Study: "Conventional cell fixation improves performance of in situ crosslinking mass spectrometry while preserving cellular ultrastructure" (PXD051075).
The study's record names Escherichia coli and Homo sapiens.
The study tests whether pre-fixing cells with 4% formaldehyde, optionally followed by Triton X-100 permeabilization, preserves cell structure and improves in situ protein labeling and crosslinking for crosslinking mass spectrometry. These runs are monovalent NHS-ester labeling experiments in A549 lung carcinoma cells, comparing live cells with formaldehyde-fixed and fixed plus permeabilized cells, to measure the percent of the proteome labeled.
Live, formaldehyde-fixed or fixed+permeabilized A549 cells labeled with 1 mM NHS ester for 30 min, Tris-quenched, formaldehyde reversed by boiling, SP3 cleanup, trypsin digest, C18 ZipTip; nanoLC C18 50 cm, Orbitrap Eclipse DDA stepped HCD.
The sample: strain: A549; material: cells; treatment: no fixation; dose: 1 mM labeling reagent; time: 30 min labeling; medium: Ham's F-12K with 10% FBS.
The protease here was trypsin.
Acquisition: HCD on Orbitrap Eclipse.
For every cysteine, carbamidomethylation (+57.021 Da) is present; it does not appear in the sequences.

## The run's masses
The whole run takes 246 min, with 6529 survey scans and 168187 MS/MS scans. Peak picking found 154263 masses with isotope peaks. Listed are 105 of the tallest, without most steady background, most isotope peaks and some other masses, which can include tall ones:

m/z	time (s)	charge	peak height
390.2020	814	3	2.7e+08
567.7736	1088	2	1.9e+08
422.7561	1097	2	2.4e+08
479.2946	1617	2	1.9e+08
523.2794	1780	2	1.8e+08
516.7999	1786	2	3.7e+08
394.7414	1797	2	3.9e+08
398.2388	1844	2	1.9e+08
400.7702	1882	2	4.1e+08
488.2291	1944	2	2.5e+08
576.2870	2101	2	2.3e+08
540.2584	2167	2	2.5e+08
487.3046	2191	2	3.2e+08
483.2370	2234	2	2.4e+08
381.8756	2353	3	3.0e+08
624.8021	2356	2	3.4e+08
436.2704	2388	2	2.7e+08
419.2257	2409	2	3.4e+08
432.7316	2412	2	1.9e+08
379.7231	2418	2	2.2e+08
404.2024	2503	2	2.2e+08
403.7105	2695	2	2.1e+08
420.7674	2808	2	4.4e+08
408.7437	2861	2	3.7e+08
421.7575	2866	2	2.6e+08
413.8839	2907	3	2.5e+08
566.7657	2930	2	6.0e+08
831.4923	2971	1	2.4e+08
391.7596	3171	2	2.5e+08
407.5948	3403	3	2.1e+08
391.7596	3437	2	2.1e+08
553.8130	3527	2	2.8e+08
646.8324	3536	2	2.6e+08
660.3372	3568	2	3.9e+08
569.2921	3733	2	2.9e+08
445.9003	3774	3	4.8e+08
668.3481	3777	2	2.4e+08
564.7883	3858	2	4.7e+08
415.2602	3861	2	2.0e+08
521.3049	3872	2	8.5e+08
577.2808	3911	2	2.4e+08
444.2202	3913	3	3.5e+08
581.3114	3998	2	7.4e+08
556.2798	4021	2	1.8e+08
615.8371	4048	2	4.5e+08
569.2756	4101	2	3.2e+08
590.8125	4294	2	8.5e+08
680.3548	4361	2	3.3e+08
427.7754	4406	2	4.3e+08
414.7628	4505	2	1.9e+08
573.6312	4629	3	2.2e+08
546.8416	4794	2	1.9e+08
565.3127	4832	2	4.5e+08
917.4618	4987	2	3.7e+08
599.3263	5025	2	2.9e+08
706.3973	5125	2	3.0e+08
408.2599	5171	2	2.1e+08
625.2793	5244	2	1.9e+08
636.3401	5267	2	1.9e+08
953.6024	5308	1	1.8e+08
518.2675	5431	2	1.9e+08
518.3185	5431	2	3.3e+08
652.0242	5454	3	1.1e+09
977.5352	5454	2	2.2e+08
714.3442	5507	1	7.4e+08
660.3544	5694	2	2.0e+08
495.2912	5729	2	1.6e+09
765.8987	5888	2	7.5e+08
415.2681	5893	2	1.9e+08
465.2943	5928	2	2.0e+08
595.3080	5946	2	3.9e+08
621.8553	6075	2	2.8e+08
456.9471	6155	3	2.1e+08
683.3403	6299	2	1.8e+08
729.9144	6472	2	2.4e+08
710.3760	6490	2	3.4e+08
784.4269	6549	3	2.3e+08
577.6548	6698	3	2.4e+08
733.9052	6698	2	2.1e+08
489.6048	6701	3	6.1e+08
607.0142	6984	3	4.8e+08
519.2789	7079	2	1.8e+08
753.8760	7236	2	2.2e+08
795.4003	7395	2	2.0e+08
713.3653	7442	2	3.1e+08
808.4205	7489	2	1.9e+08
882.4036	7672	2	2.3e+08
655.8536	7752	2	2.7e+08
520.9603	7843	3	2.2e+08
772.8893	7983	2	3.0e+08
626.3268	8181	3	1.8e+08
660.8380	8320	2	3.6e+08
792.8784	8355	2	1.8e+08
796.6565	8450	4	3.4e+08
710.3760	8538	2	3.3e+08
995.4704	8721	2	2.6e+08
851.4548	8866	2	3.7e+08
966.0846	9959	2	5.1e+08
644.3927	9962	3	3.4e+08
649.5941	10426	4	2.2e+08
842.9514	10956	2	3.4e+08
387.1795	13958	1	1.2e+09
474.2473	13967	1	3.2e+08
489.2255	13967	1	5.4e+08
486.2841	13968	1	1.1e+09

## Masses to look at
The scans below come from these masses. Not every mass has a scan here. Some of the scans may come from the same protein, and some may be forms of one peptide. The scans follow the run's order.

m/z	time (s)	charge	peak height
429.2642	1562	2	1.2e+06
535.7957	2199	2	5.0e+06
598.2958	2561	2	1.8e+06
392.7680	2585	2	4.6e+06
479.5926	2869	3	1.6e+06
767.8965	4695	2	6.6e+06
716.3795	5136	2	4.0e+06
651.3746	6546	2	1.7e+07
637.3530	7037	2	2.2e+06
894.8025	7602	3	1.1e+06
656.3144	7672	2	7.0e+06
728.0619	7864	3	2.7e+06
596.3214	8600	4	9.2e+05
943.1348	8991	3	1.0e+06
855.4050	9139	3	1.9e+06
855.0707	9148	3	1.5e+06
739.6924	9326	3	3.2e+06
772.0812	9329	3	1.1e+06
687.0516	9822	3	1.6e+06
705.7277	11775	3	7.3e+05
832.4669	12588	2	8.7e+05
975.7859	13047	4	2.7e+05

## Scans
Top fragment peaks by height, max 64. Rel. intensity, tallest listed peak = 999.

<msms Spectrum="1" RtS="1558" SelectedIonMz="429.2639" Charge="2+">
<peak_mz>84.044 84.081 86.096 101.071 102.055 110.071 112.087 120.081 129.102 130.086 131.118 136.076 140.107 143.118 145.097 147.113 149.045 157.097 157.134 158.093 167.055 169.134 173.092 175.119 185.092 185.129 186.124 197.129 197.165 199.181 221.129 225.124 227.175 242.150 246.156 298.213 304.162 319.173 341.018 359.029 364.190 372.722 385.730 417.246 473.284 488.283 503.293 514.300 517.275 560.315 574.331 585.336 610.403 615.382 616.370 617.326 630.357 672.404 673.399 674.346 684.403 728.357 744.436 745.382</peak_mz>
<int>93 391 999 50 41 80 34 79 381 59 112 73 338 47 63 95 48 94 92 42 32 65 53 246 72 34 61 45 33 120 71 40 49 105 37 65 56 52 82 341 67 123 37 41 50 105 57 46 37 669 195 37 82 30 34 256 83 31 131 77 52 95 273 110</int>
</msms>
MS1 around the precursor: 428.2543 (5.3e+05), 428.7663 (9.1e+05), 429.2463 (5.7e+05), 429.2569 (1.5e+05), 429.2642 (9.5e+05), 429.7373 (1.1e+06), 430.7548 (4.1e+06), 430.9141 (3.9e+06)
Labelled peaks: 175.12 [y1 +R] | 319.17 [y3 +SG] | 503.29 [y4 +K[+56.0262]] | 560.32 [y5 +G] | 744.44 [y6 +K[+56.0262]] | 372.72 [y6^2] | 298.21 [b2 +IK[+56.0262]] | 158.09 [y1-17] | 86.10 [imm L/I] | 112.09 [imm R-17]
Call: IK[+56.0262]GK[+56.0262]SGR (confidence 90%)

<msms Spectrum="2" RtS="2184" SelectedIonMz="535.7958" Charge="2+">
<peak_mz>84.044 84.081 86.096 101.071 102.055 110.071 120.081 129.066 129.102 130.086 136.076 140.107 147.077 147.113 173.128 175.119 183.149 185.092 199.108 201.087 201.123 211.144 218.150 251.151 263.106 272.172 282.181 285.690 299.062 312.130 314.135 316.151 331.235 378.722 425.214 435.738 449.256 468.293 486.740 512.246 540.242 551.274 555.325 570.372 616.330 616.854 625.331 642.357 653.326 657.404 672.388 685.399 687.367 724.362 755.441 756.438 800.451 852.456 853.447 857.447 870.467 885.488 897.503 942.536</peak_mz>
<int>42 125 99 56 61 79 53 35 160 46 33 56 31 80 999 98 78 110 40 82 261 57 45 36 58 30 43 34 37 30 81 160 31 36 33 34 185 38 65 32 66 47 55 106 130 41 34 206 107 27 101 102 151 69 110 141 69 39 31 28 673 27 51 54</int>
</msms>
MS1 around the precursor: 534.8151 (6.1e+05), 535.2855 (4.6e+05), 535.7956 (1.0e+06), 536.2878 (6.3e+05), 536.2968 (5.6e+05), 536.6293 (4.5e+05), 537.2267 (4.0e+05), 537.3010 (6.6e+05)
Labelled peaks: 147.11 [y1 +K] | 218.15 [y2 +A] | 331.24 [y3 +L] | 468.29 [y4 +H] | 555.33 [y5 +S] | 642.36 [y6 +S] | 755.44 [y7 +L] | 870.47 [y8 +D] | 435.74 [y8^2] | 201.12 [b2 +TV] | 316.15 [b3 +D] | 853.45 [b8] | 129.10 [y1-18] | 130.09 [y1-17] | 625.33 [y6-17] | 852.46 [y8-18] | 173.13 [a2] | 251.15 [internal-HL] | 312.13 [internal-SSH] | 425.21 [internal-LSSH] | 84.08 [imm K-17] | 86.10 [imm L/I] | 110.07 [imm H]
Call: TVDLSSHLAK (confidence 99%)

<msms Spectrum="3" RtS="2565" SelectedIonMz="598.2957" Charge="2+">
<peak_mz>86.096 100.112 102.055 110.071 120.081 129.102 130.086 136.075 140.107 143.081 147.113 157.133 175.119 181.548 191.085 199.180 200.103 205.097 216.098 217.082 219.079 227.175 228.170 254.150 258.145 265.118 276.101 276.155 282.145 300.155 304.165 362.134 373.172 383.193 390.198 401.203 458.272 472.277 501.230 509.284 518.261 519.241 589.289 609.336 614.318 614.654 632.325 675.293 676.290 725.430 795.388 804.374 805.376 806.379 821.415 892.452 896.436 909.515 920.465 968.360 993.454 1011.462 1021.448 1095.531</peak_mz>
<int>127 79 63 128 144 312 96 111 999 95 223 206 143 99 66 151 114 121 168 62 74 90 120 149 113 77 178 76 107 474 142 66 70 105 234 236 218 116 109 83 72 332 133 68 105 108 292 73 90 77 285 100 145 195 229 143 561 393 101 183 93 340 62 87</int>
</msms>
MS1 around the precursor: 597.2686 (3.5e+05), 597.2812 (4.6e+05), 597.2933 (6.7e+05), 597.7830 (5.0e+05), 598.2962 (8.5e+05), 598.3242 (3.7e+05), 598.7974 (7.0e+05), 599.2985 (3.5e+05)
Labelled peaks: 147.11 [y1 +K] | 276.16 [y2 +E] | 390.20 [y3 +N] | 519.24 [y4 +E] | 632.33 [y5 +I] | 795.39 [y6 +Y] | 896.44 [y7 +T] | 1011.46 [y8 +D] | 300.16 [b2 +K[+56.0262]D] | 401.20 [b3 +T] | 129.10 [y1-18] | 130.09 [y1-17] | 258.15 [y2-18] | 373.17 [y3-17] | 501.23 [y4-18] | 614.32 [y5-18] | 993.45 [y8-18] | 282.15 [b2-18] | 383.19 [b3-18] | 157.13 [a1] | 589.29 [p-18^2] | 217.08 [internal-DT] | 265.12 [internal-TY] | 86.10 [imm L/I] | 102.06 [imm E] | 136.08 [imm Y]
Call: K[+56.0262]DTYIENEK (confidence 85%)

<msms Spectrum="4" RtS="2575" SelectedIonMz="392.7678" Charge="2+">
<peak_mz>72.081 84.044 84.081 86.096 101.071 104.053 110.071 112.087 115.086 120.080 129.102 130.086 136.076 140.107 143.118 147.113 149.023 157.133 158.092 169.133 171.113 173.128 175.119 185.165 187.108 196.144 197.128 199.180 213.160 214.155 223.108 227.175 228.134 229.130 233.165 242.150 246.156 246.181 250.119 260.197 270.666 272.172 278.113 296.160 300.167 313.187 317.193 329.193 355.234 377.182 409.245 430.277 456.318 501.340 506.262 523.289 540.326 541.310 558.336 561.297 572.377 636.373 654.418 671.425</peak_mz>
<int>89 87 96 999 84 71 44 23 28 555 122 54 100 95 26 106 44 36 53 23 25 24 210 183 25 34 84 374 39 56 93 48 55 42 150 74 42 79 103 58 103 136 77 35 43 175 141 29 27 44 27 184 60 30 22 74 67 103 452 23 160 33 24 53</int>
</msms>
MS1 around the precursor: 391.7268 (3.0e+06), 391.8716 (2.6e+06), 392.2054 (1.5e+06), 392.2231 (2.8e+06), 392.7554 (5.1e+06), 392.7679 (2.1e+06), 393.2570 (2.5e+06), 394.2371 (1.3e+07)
Labelled peaks: 147.11 [y1 +K] | 260.20 [y2 +L] | 501.34 [y4 +GK[+56.0262]] | 572.38 [y5 +A] | 213.16 [b2 +LV] | 129.10 [y1-18] | 130.09 [y1-17] | 654.42 [y6-17] | 185.17 [a2] | 228.13 [internal-VAG] | 313.19 [internal-AGK[+56.0262]] | 355.23 [internal-GK[+56.0262]L] | 72.08 [imm V] | 84.08 [imm K-17] | 86.10 [imm L/I]
Call: LVAGK[+56.0262]LK (confidence 55%)

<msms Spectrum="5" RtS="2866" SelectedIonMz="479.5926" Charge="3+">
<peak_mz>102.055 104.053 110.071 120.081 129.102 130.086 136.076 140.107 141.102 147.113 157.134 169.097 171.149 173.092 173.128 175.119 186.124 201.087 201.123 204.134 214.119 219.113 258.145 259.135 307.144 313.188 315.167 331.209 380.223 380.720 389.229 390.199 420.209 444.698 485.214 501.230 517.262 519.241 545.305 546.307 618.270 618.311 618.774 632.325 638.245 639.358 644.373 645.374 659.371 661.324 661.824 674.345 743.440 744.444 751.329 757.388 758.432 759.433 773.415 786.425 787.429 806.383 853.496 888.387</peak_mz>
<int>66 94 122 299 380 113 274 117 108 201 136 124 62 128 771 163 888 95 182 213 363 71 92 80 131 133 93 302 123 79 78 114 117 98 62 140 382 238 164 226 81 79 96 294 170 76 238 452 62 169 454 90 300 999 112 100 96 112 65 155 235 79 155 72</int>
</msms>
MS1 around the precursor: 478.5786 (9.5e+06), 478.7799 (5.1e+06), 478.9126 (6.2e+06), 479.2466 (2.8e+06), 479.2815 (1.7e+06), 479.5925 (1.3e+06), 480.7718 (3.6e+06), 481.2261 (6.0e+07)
Labelled peaks: 147.11 [y1 +K] | 390.20 [y3 +NE] | 519.24 [y4 +E] | 632.33 [y5 +I] | 129.10 [y1-18] | 130.09 [y1-17] | 258.15 [y2-18] | 501.23 [y4-18] | 313.19 [b5-17^2] | 787.43 [b6-18] | 102.06 [imm E] | 136.08 [imm Y]
Call: LKK[+56.0262]DTYIENEK (confidence 20%); else LK[+56.0262]KDTYIENEK (confidence 15%)
The doubt is over which residue is modified.

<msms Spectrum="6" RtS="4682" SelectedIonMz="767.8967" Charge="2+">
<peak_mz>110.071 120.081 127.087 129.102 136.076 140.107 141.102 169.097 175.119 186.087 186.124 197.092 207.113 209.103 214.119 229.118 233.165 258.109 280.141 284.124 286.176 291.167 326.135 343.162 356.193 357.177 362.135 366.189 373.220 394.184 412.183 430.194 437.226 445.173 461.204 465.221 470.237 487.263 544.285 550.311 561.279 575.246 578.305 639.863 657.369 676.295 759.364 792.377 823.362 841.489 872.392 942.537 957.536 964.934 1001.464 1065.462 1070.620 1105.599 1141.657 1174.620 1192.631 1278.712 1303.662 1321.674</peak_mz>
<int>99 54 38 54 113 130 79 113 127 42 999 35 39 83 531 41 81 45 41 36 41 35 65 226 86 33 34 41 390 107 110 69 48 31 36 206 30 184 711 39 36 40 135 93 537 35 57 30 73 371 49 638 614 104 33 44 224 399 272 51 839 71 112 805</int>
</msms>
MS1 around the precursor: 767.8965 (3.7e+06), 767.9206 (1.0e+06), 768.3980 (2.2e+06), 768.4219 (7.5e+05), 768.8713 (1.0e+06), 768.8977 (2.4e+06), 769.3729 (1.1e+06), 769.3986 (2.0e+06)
Labelled peaks: 175.12 [y1 +R] | 373.22 [y3 +PT] | 487.26 [y4 +N] | 544.29 [y5 +G] | 657.37 [y6 +L] | 841.49 [y7 +K[+56.0262]] | 942.54 [y8 +T] | 1105.60 [y9 +Y] | 1192.63 [y10 +S] | 1321.67 [y11 +E] | 214.12 [b2 +NV] | 343.16 [b3 +E] | 430.19 [b4 +S] | 356.19 [y3-17] | 470.24 [y4-17] | 1174.62 [y10-18] | 1303.66 [y11-18] | 197.09 [b2-17] | 326.14 [b3-17] | 412.18 [b4-18] | 575.25 [b5-18] | 676.30 [b6-18] | 186.12 [a2] | 229.12 [internal-VE] | 286.18 [internal-TK[+56.0262]] | 136.08 [imm Y]
Call: NVESYTK[+56.0262]LGNPTR (confidence 90%)

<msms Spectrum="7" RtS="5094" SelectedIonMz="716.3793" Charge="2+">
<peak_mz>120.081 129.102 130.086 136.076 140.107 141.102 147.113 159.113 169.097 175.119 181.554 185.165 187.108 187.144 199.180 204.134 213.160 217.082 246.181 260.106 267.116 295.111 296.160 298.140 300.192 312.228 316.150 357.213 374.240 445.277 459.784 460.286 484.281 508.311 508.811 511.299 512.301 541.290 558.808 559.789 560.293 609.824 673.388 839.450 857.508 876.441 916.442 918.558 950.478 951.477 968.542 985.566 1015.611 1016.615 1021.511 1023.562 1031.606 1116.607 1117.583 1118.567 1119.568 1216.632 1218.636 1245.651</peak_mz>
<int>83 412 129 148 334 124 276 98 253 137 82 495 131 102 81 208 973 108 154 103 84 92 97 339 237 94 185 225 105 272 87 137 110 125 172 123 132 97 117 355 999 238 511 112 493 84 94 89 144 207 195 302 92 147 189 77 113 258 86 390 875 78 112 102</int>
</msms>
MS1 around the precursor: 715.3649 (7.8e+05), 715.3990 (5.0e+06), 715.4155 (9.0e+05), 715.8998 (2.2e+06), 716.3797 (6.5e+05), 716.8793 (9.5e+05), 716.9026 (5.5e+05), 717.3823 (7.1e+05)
Labelled peaks: 147.11 [y1 +K] | 246.18 [y2 +V] | 374.24 [y3 +Q] | 445.28 [y4 +A] | 673.39 [y6 +LD] | 857.51 [y7 +K[+56.0262]] | 985.57 [y8 +Q] | 1116.61 [y9 +M] | 558.81 [y9^2] | 1245.65 [y10 +E] | 187.11 [b2 +VS] | 316.15 [b3 +E] | 129.10 [y1-18] | 130.09 [y1-17] | 357.21 [y3-17] | 968.54 [y8-17] | 484.28 [y8-18^2] | 169.10 [b2-18] | 298.14 [b3-18] | 159.11 [a2]
Call: VSEMQK[+56.0262]LDAQVK (confidence 90%)

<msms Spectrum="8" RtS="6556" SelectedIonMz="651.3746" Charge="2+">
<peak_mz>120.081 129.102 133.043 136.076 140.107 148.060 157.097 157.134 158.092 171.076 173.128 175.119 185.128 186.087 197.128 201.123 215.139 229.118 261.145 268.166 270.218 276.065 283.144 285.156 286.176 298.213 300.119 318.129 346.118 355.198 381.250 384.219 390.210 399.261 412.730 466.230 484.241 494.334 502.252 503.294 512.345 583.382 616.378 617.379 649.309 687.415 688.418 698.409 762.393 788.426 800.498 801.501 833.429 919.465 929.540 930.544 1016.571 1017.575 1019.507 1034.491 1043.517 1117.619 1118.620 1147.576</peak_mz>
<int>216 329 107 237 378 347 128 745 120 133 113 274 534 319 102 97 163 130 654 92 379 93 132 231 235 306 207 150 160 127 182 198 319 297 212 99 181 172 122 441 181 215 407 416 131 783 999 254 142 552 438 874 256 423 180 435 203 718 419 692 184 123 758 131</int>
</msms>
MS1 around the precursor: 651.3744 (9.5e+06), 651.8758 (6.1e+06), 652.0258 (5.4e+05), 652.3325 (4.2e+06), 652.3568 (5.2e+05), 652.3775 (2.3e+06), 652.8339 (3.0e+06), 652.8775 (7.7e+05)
Labelled peaks: 175.12 [y1 +R] | 390.21 [y3 +QS] | 503.29 [y4 +L] | 616.38 [y5 +L] | 687.42 [y6 +A] | 800.50 [y7 +I] | 929.54 [y8 +E] | 1016.57 [y9 +S] | 1117.62 [y10 +T] | 185.13 [b2 +AL] | 286.18 [b3 +T] | 502.25 [b5 +SE] | 158.09 [y1-17] | 268.17 [b3-18] | 355.20 [b4-18] | 484.24 [b5-18] | 157.13 [a2] | 298.21 [internal-IAL] | 300.12 [internal-TSE-18] | 318.13 [internal-TSE]
Call: ALTSEIALLQSR (confidence 99%)

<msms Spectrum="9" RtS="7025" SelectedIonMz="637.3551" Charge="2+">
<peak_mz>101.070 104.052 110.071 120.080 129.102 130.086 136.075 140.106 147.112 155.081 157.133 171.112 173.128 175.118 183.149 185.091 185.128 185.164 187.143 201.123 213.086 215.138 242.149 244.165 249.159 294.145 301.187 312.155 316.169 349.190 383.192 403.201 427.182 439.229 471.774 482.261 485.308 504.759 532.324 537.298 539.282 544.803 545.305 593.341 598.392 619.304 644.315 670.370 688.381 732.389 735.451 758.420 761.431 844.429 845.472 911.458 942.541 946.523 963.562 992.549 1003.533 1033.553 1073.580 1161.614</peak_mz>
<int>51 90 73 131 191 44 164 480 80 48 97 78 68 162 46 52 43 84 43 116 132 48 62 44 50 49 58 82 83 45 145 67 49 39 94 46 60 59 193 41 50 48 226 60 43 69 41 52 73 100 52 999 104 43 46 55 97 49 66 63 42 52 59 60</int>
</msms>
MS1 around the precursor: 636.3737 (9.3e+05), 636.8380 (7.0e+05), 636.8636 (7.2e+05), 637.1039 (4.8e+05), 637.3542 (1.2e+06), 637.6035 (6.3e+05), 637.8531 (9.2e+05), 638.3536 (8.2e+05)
Labelled peaks: no assignments
Call: none found

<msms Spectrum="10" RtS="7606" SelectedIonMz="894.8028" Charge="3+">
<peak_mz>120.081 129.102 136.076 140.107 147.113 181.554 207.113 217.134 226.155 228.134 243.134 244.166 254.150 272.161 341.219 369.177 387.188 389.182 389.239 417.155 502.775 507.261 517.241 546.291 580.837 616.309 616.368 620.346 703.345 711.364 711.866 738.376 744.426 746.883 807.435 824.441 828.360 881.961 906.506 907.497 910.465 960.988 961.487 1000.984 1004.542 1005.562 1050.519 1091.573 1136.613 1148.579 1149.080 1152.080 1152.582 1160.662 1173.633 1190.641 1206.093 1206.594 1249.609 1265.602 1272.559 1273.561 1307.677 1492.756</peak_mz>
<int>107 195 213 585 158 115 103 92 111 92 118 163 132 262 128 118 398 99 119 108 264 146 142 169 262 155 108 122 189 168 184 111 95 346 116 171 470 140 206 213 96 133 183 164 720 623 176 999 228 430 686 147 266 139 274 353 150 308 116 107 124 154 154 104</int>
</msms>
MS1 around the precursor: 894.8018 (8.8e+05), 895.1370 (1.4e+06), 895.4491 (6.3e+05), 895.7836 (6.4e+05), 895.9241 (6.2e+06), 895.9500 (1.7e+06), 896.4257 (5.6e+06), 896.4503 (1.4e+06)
Labelled peaks: no assignments
Call: no peptide assigned

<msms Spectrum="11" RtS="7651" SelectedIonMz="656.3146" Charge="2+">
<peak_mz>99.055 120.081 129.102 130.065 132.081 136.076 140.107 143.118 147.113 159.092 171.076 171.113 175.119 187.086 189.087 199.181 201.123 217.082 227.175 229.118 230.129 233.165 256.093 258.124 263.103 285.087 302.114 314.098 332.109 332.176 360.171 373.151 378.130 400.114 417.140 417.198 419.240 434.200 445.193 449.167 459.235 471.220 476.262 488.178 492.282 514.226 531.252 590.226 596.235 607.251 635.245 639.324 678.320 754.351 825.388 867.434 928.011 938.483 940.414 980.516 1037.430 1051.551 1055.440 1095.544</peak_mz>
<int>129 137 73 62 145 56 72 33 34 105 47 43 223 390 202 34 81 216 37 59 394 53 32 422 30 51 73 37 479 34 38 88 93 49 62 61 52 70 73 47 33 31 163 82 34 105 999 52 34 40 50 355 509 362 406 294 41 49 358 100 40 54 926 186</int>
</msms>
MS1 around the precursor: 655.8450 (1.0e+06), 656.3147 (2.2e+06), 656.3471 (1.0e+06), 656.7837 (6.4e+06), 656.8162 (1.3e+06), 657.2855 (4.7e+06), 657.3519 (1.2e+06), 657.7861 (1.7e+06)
Labelled peaks: 175.12 [y1 +R] | 419.24 [y3 +PF] | 476.26 [y4 +G] | 639.32 [y5 +Y] | 754.35 [y6 +D] | 867.43 [y7 +L] | 980.52 [y8 +L] | 1095.54 [y9 +D] | 217.08 [b2 +SE] | 332.11 [b3 +D] | 445.19 [b4 +L] | 459.24 [y4-17] | 314.10 [b3-18] | 189.09 [a2] | 417.20 [a4] | 120.08 [imm F] | 136.08 [imm Y]
Call: SEDLLDYGPFR (confidence 99%)
Probable second peptide in the scan: AWDDFFPGSDR/2 at m/z 656.78, with 258.12 [b2] | 373.15 [b3] | 434.20 [y4] | 488.18 [b4] | 531.25 [y5] | 635.25 [b5] | 678.32 [y6] | 825.39 [y7] | 940.41 [y8] | 1055.44 [y9]

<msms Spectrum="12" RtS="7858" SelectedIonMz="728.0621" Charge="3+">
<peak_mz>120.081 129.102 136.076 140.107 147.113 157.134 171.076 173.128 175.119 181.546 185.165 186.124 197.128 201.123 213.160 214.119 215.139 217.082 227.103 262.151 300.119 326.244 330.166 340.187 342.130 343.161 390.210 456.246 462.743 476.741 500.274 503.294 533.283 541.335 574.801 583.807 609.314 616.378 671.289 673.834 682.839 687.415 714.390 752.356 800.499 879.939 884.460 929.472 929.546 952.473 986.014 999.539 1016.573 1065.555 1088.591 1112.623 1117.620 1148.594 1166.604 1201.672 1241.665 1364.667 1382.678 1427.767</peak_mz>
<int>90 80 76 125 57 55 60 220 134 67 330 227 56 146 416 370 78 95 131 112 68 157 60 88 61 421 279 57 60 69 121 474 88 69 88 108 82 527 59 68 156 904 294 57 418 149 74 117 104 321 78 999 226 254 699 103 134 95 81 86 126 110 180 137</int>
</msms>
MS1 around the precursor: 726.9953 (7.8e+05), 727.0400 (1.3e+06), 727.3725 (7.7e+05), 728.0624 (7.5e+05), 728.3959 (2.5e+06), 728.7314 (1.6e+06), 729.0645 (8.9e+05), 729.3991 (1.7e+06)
Compared with scan 8, this peptide measures about 880.43 Da heavier. Recurring here: that scan's y3, y4, y5, y6, y7, y8, y9 and y10. Moved by the same mass: scan 8's b2 to 1065.56 (b9 here), b3 to 1166.60 (b10 here), b5 to 1382.68 (b12 here).
Labelled peaks: 175.12 [y1 +R] | 262.15 [y2 +S] | 390.21 [y3 +Q] | 503.29 [y4 +L] | 616.38 [y5 +L] | 687.42 [y6 +A] | 800.50 [y7 +I] | 929.55 [y8 +E] | 1016.57 [y9 +S] | 1117.62 [y10 +T] | 201.12 [b2 +SL] | 330.17 [b3 +E] | 952.47 [b8] | 476.74 [b8^2] | 1065.56 [b9 +L] | 533.28 [b9^2] | 1166.60 [b10 +T] | 583.81 [b10^2] | 1382.68 [b12 +SE] | 999.54 [y9-17] | 500.27 [y9-17^2] | 1148.59 [b10-18] | 574.80 [b10-18^2] | 1364.67 [b12-18] | 682.84 [b12-18^2] | 173.13 [a2] | 197.13 [internal-LT-18] | 215.14 [internal-LT] | 217.08 [internal-SE]
Call: SLETEHK[+56.0262]ALTSEIALLQSR (confidence 90%)

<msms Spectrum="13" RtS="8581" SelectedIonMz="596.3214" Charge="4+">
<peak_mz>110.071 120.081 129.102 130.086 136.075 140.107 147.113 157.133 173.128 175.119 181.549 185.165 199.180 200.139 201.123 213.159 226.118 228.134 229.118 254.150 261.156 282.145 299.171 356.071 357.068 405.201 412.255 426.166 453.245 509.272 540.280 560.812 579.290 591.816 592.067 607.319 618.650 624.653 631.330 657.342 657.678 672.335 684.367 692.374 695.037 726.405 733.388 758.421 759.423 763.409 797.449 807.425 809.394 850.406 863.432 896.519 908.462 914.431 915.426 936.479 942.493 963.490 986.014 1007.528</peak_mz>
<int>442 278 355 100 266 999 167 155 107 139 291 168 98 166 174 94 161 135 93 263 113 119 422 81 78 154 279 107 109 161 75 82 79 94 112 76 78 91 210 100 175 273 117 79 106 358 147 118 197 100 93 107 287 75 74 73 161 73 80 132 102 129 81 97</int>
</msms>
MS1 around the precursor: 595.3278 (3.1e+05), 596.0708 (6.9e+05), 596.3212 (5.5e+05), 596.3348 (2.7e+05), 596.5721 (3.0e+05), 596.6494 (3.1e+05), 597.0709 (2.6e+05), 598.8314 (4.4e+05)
Labelled peaks: 147.11 [y1 +K] | 261.16 [y2 +N] | 509.27 [y4 +TF] | 672.34 [y5 +Y] | 809.39 [y6 +H] | 405.20 [y6^2] | 908.46 [y7 +V] | 1007.53 [y8 +V] | 560.81 [y9^2 +I] | 807.43 [y13^2] | 657.34 [y16^3 +VEQ] | 695.04 [y17^3 +L] | 299.17 [b2 +K[+56.0262]N] | 412.26 [b3 +L] | 453.25 [b7^2] | 631.33 [b10^2 +IQD] | 129.10 [y1-18] | 130.09 [y1-17] | 282.15 [b2-17] | 157.13 [a1] | 591.82 [p-17^4] | 185.17 [internal-LV-28] | 200.14 [internal-NL-28] | 201.12 [internal-VE-28] | 213.16 [internal-LV] | 228.13 [internal-NL] | 229.12 [internal-VE] | 110.07 [imm H] | 120.08 [imm F] | 136.08 [imm Y] | 592.07 [p-17^4 isotope] | 657.68 [y16^3 isotope]
Call: K[+56.0262]NLVEQHIQDIVVHYTFNK selected as M+1 (confidence 75%)

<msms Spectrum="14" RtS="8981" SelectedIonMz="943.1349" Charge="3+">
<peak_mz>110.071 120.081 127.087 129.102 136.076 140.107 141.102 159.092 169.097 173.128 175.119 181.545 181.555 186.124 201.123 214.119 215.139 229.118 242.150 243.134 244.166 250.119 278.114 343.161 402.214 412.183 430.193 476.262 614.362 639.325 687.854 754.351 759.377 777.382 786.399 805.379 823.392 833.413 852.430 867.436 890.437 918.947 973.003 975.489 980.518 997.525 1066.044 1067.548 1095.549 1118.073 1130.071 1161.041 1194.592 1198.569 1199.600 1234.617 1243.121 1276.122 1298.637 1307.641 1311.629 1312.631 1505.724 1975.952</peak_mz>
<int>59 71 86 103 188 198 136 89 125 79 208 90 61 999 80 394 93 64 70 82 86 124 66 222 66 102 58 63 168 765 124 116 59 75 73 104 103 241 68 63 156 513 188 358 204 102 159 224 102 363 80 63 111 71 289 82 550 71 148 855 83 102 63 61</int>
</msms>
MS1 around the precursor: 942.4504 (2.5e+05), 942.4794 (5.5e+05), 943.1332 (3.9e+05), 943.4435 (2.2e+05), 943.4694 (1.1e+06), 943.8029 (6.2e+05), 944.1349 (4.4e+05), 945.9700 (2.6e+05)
Relative to scan 6, the neutral mass is about 1292.60 Da heavier. Shared peaks include scan 6's b2, b3, b4 and y1.
Labelled peaks: 175.12 [y1 +R] | 476.26 [y4 +GPF] | 639.33 [y5 +Y] | 754.35 [y6 +D] | 867.44 [y7 +L] | 980.52 [y8 +L] | 1095.55 [y9 +D] | 1311.63 [y11 +SE] | 833.41 [y14^2 +PTR] | 890.44 [y15^2 +N] | 918.95 [y16^2 +G] | 975.49 [y17^2 +L] | 1067.55 [y18^2 +K[+56.0262]] | 1118.07 [y19^2 +T] | 1199.60 [y20^2 +Y] | 1243.12 [y21^2 +S] | 1307.64 [y22^2 +E] | 214.12 [b2 +NV] | 343.16 [b3 +E] | 430.19 [b4 +S] | 402.21 [y3-17] | 1234.62 [y21-17^2] | 1298.64 [y22-18^2] | 412.18 [b4-18] | 186.12 [a2] | 201.12 [internal-VE-28] | 229.12 [internal-VE] | 120.08 [imm F] | 136.08 [imm Y] | 1312.63 [y11 isotope]
Call: NVESYTK[+56.0262]LGNPTRSEDLLDYGPFR (confidence 90%)

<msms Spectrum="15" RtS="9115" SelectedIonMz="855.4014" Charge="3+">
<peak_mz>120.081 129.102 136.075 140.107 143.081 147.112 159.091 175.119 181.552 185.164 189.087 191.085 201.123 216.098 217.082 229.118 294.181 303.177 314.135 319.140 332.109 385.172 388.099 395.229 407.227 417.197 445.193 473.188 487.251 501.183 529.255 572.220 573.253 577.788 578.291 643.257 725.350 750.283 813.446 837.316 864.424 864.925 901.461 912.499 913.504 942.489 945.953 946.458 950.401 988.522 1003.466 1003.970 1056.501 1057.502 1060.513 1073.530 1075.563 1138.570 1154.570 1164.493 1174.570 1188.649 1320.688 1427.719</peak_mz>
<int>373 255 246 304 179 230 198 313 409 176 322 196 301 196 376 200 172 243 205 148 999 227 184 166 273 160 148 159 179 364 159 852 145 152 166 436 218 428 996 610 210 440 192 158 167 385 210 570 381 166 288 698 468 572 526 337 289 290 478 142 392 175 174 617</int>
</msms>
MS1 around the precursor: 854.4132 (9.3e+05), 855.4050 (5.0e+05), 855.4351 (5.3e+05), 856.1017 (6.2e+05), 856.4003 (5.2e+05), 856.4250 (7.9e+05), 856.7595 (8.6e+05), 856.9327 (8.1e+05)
Labelled peaks: no assignments
Call: unassigned

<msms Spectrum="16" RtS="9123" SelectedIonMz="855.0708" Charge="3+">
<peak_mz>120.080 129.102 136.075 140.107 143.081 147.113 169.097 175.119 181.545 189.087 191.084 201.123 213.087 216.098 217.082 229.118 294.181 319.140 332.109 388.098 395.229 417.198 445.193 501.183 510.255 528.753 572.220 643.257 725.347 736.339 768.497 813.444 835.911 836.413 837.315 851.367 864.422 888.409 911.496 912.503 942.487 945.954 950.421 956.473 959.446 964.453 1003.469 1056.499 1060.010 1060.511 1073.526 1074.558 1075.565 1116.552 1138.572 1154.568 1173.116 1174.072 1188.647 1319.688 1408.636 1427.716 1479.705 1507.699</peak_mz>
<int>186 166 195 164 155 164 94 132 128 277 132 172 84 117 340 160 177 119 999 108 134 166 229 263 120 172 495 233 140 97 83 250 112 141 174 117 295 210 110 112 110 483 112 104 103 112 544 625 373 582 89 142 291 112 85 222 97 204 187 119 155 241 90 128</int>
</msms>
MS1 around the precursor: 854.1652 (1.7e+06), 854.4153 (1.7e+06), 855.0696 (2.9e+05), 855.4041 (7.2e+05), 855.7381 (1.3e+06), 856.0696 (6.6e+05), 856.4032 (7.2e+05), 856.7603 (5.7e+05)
Relative to scan 11, this peptide measures about 1251.58 Da heavier. Shared peaks include scan 11's b2, b3 and b4.
Labelled peaks: 147.11 [y1 +K] | 294.18 [y2 +F] | 395.23 [y3 +T] | 510.26 [y4 +D] | 725.35 [y6 +SQ] | 888.41 [y7 +Y] | 959.45 [y8 +A] | 1056.50 [y9 +P] | 528.75 [y9^2] | 835.91 [y14^2] | 864.42 [y15^2 +G] | 945.95 [y16^2 +Y] | 1003.47 [y17^2 +D] | 1060.01 [y18^2 +L] | 1116.55 [y19^2 +L] | 1174.07 [y20^2 +D] | 217.08 [b2 +SE] | 332.11 [b3 +D] | 445.19 [b4 +L] | 1408.64 [b12] | 1507.70 [b13 +V] | 129.10 [y1-18] | 189.09 [a2] | 417.20 [a4] | 1479.71 [a13] | 169.10 [internal-PA] | 201.12 [internal-DL-28] | 216.10 [internal-SQ] | 229.12 [internal-DL] | 120.08 [imm F] | 136.08 [imm Y] | 836.41 [y14^2 isotope] | 1060.51 [y18^2 isotope]
Call: SEDLLDYGPFRDVPAYSQDTFK (confidence 99%)

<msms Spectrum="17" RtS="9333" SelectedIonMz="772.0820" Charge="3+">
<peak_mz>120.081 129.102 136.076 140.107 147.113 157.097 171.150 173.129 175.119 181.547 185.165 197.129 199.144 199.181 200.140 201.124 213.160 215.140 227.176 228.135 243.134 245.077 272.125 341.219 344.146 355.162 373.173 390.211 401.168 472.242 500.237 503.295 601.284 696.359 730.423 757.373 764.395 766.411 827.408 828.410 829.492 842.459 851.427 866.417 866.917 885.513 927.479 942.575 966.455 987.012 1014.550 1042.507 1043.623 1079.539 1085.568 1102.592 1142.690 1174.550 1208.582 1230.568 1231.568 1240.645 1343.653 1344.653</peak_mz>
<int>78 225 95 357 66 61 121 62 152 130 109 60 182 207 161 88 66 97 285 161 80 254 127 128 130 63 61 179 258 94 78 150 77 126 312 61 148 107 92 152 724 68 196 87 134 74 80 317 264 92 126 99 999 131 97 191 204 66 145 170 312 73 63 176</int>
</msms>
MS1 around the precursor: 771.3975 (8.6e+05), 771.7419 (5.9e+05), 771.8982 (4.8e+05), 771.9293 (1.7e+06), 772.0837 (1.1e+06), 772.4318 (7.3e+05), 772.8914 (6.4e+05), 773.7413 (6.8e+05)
Labelled peaks: 175.12 [y1 +R] | 764.40 [y6] | 851.43 [y7 +S] | 966.46 [y8 +D] | 1079.54 [y9 +I] | 1208.58 [y10 +E] | 696.36 [y18^3] | 227.18 [b2 +II] | 199.18 [a2] | 136.08 [imm Y]
Call: IILPEGAK[+56.0262]NIEIDSPYEISR selected as M+1 (confidence 40%)

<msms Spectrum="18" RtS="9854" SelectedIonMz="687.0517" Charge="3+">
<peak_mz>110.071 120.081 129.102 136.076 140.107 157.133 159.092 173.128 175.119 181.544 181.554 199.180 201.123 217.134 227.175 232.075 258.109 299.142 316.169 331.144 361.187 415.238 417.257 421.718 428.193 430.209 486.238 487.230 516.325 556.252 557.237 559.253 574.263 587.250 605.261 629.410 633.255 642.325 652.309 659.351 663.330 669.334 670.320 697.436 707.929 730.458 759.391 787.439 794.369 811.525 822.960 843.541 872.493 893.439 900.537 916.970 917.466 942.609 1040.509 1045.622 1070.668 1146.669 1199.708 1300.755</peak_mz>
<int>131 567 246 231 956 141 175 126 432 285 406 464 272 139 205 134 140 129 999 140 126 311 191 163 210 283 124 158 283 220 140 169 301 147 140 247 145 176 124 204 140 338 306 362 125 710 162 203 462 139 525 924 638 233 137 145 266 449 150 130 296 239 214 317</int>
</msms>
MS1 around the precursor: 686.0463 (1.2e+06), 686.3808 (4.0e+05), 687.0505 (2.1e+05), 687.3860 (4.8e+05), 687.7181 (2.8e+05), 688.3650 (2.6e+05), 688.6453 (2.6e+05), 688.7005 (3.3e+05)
Labelled peaks: 175.12 [y1 +R] | 417.26 [y3 +NK] | 516.33 [y4 +V] | 629.41 [y5 +L] | 730.46 [y6 +T] | 843.54 [y7 +L] | 942.61 [y8 +V] | 1070.67 [y9 +Q] | 1199.71 [y10 +E] | 1300.76 [y11 +T] | 787.44 [y13^2 +CI] | 822.96 [y14^2 +A] | 872.49 [y15^2 +V] | 316.17 [b2 +MK[+56.0262]] | 415.24 [b3 +V] | 759.39 [b6 +ACI] | 299.14 [b2-17] | 421.72 [b7-18^2] | 486.24 [b8-18^2] | 232.08 [internal-AC] | 258.11 [internal-EQ] | 331.14 [internal-VAC]
Call: MK[+56.0262]VACITEQVLTLVNKR (confidence 90%)

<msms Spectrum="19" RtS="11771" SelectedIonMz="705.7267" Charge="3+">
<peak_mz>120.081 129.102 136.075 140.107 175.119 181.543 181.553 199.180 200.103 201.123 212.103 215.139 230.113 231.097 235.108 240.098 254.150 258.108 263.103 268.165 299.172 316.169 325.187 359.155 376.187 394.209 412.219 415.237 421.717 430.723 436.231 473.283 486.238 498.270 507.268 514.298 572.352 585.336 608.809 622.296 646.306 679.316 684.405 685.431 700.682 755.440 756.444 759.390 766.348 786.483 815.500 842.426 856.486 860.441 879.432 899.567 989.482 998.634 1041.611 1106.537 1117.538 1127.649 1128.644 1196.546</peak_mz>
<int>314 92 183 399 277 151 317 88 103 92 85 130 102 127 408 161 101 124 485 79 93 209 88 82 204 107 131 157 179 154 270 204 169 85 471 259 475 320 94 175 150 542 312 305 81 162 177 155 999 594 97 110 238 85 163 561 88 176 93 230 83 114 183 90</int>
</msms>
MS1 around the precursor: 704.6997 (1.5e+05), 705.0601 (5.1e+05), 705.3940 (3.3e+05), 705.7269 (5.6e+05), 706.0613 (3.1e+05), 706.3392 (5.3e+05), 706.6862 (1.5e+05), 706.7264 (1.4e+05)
Compared with scan 18, this peptide measures about 56.03 Da heavier. Shared peaks include that scan's b2, b3, b6 and y1. Shifted by that mass: that scan's y3 to 473.28, y4 to 572.35, y5 to 685.43, y6 to 786.48, y7 to 899.57.
Labelled peaks: 175.12 [y1 +R] | 473.28 [y3 +NK[+56.0262]] | 572.35 [y4 +V] | 685.43 [y5 +L] | 786.48 [y6 +T] | 899.57 [y7 +L] | 998.63 [y8 +V] | 316.17 [b2 +MK[+56.0262]] | 415.24 [b3 +V] | 646.31 [b5 +AC] | 759.39 [b6 +I] | 860.44 [b7 +T] | 430.72 [b7^2] | 989.48 [b8 +E] | 1117.54 [b9 +Q] | 608.81 [b10^2 +V] | 842.43 [b7-18] | 421.72 [b7-18^2] | 486.24 [b8-18^2] | 359.16 [internal-TEQ]
Call: MK[+56.0262]VACITEQVLTLVNK[+56.0262]R (confidence 75%)

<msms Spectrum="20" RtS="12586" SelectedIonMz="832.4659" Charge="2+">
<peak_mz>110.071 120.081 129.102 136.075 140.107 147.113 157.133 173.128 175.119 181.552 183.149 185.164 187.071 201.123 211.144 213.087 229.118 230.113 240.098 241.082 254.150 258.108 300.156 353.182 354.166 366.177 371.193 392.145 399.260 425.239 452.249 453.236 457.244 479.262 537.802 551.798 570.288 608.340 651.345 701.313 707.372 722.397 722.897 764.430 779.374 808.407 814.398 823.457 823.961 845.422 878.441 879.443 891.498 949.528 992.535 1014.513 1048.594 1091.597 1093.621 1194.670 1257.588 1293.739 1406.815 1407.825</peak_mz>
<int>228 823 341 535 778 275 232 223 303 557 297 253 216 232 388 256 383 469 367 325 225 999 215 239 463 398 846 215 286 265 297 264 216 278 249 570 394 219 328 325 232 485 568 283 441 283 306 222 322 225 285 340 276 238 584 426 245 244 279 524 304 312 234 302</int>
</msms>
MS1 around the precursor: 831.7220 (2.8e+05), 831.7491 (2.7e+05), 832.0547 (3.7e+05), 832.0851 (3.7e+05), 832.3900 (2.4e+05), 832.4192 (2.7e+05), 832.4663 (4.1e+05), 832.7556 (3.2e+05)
Labelled peaks: 1093.62 [y9] | 1194.67 [y10 +T] | 1293.74 [y11 +V] | 1406.82 [y12 +L] | 258.11 [b2 +QE] | 371.19 [b3 +L] | 300.16 [y3-18] | 891.50 [y8-18] | 240.10 [b2-18] | 241.08 [b2-17] | 353.18 [b3-18] | 354.17 [b3-17] | 452.25 [b4-18] | 453.24 [b4-17] | 551.80 [b9-18^2] | 608.34 [b10-18^2] | 722.40 [b12-18^2] | 230.11 [a2] | 823.46 [p-18^2] | 823.96 [p-17^2] | 366.18 [internal-IDH] | 399.26 [internal-TK[+56.0262]I] | 479.26 [internal-IDHI] | 110.07 [imm H] | 722.90 [b12-18^2 isotope] | 1407.83 [y12 isotope]
Call: QELVTK[+56.0262]IDHILDAL (confidence 40%)

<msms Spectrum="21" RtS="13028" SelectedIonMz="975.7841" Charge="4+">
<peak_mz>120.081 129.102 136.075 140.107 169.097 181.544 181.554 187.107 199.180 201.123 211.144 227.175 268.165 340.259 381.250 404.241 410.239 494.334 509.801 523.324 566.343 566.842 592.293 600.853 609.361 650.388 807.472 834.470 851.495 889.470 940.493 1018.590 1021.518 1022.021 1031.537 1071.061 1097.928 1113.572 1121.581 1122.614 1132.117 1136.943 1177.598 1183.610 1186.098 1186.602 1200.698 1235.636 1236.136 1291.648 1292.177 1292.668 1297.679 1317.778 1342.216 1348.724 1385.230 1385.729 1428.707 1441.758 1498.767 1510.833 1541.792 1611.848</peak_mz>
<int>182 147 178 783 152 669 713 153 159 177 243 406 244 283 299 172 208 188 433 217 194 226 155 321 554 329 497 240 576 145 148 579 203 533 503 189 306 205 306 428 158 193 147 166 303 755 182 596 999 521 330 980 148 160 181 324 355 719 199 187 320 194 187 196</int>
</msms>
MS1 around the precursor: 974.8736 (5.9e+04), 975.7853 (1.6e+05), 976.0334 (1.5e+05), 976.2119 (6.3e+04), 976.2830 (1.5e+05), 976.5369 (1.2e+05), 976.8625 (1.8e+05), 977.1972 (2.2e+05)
Labelled peaks: 592.29 [y5] | 1031.54 [y9] | 1291.65 [y11 +PY] | 1428.71 [y12 +H] | 1541.79 [y13 +L] | 889.47 [y15^2 +HV] | 1021.52 [y17^2 +YT] | 1071.06 [y18^2 +V] | 1121.58 [y19^2 +T] | 1186.10 [y20^2 +E] | 1235.64 [y21^2 +V] | 1292.18 [y22^2 +I] | 1385.23 [y24^2 +SV] | 1441.76 [y25^2 +I] | 1097.93 [y29^3] | 211.14 [b2 +LP] | 381.25 [b4 +VA] | 494.33 [b5 +L] | 609.36 [b6 +D] | 834.47 [b9 +PGA] | 1018.59 [b10 +K[+56.0262]] | 509.80 [b10^2] | 566.34 [b11^2 +I] | 1317.78 [b13 +SV] | 129.10 [y1-18] | 1177.60 [y20-17^2] | 1200.70 [b12-18] | 600.85 [b12-18^2] | 650.39 [b13-18^2] | 169.10 [internal-SV-18] | 187.11 [internal-SV] | 201.12 [internal-IS] | 268.17 [internal-PVA] | 410.24 [internal-PGAK[+56.0262]] | 523.32 [internal-PGAK[+56.0262]I] | 136.08 [imm Y] | 566.84 [b11^2 isotope] | 1186.60 [y20^2 isotope] | 1236.14 [y21^2 isotope] | 1292.67 [y22^2 isotope] | 1385.73 [y24^2 isotope]
Call: LPVALDPGAK[+56.0262]ISVIVETVYTHVLHPYPTQITQSEK (confidence 90%)

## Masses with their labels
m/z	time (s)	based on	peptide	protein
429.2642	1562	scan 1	IK[+56.0262]GK[+56.0262]SGR	RPN1
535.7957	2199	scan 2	TVDLSSHLAK	RPN1
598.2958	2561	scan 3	K[+56.0262]DTYIENEK	RPN1
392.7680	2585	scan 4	LVAGK[+56.0262]LK (uncertain)	RPN1, if the peptide is right
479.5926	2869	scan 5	LKK[+56.0262]DTYIENEK (only a guess)	RPN1, if the peptide is right
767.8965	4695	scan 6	NVESYTK[+56.0262]LGNPTR	RPN1
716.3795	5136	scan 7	VSEMQK[+56.0262]LDAQVK	RPN1
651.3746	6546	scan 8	ALTSEIALLQSR	RPN1
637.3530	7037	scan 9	not assigned	-
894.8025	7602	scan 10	not assigned	-
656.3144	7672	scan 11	SEDLLDYGPFR	RPN1
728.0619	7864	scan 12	SLETEHK[+56.0262]ALTSEIALLQSR	RPN1
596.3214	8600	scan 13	K[+56.0262]NLVEQHIQDIVVHYTFNK selected as M+1 (uncertain)	RPN1, if the peptide is right
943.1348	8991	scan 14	NVESYTK[+56.0262]LGNPTRSEDLLDYGPFR	RPN1
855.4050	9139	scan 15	not assigned	-
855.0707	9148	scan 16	SEDLLDYGPFRDVPAYSQDTFK	RPN1
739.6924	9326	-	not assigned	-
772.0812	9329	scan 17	IILPEGAK[+56.0262]NIEIDSPYEISR selected as M+1 (only a guess)	RPN1, if the peptide is right
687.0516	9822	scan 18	MK[+56.0262]VACITEQVLTLVNKR	RPN1
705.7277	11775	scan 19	MK[+56.0262]VACITEQVLTLVNK[+56.0262]R (uncertain)	RPN1, if the peptide is right
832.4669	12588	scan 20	QELVTK[+56.0262]IDHILDAL (only a guess)	RPN1, if the peptide is right
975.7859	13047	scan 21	LPVALDPGAK[+56.0262]ISVIVETVYTHVLHPYPTQITQSEK	RPN1

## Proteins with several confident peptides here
- Scans 1, 2, 3, 6, 7, 8, 11, 12, 14, 16, 18 and 21: 12 peptides of Dolichyl-diphosphooligosaccharide--protein glycosyltransferase subunit 1 (RPN1, P04843). These scans cover residues 39-48, 105-111, 117-151, 181-215, 473-489, 518-536, 548-559 and 579-587 of its 607 residues. Scans 4, 5, 13, 17, 19 and 20 may belong here too.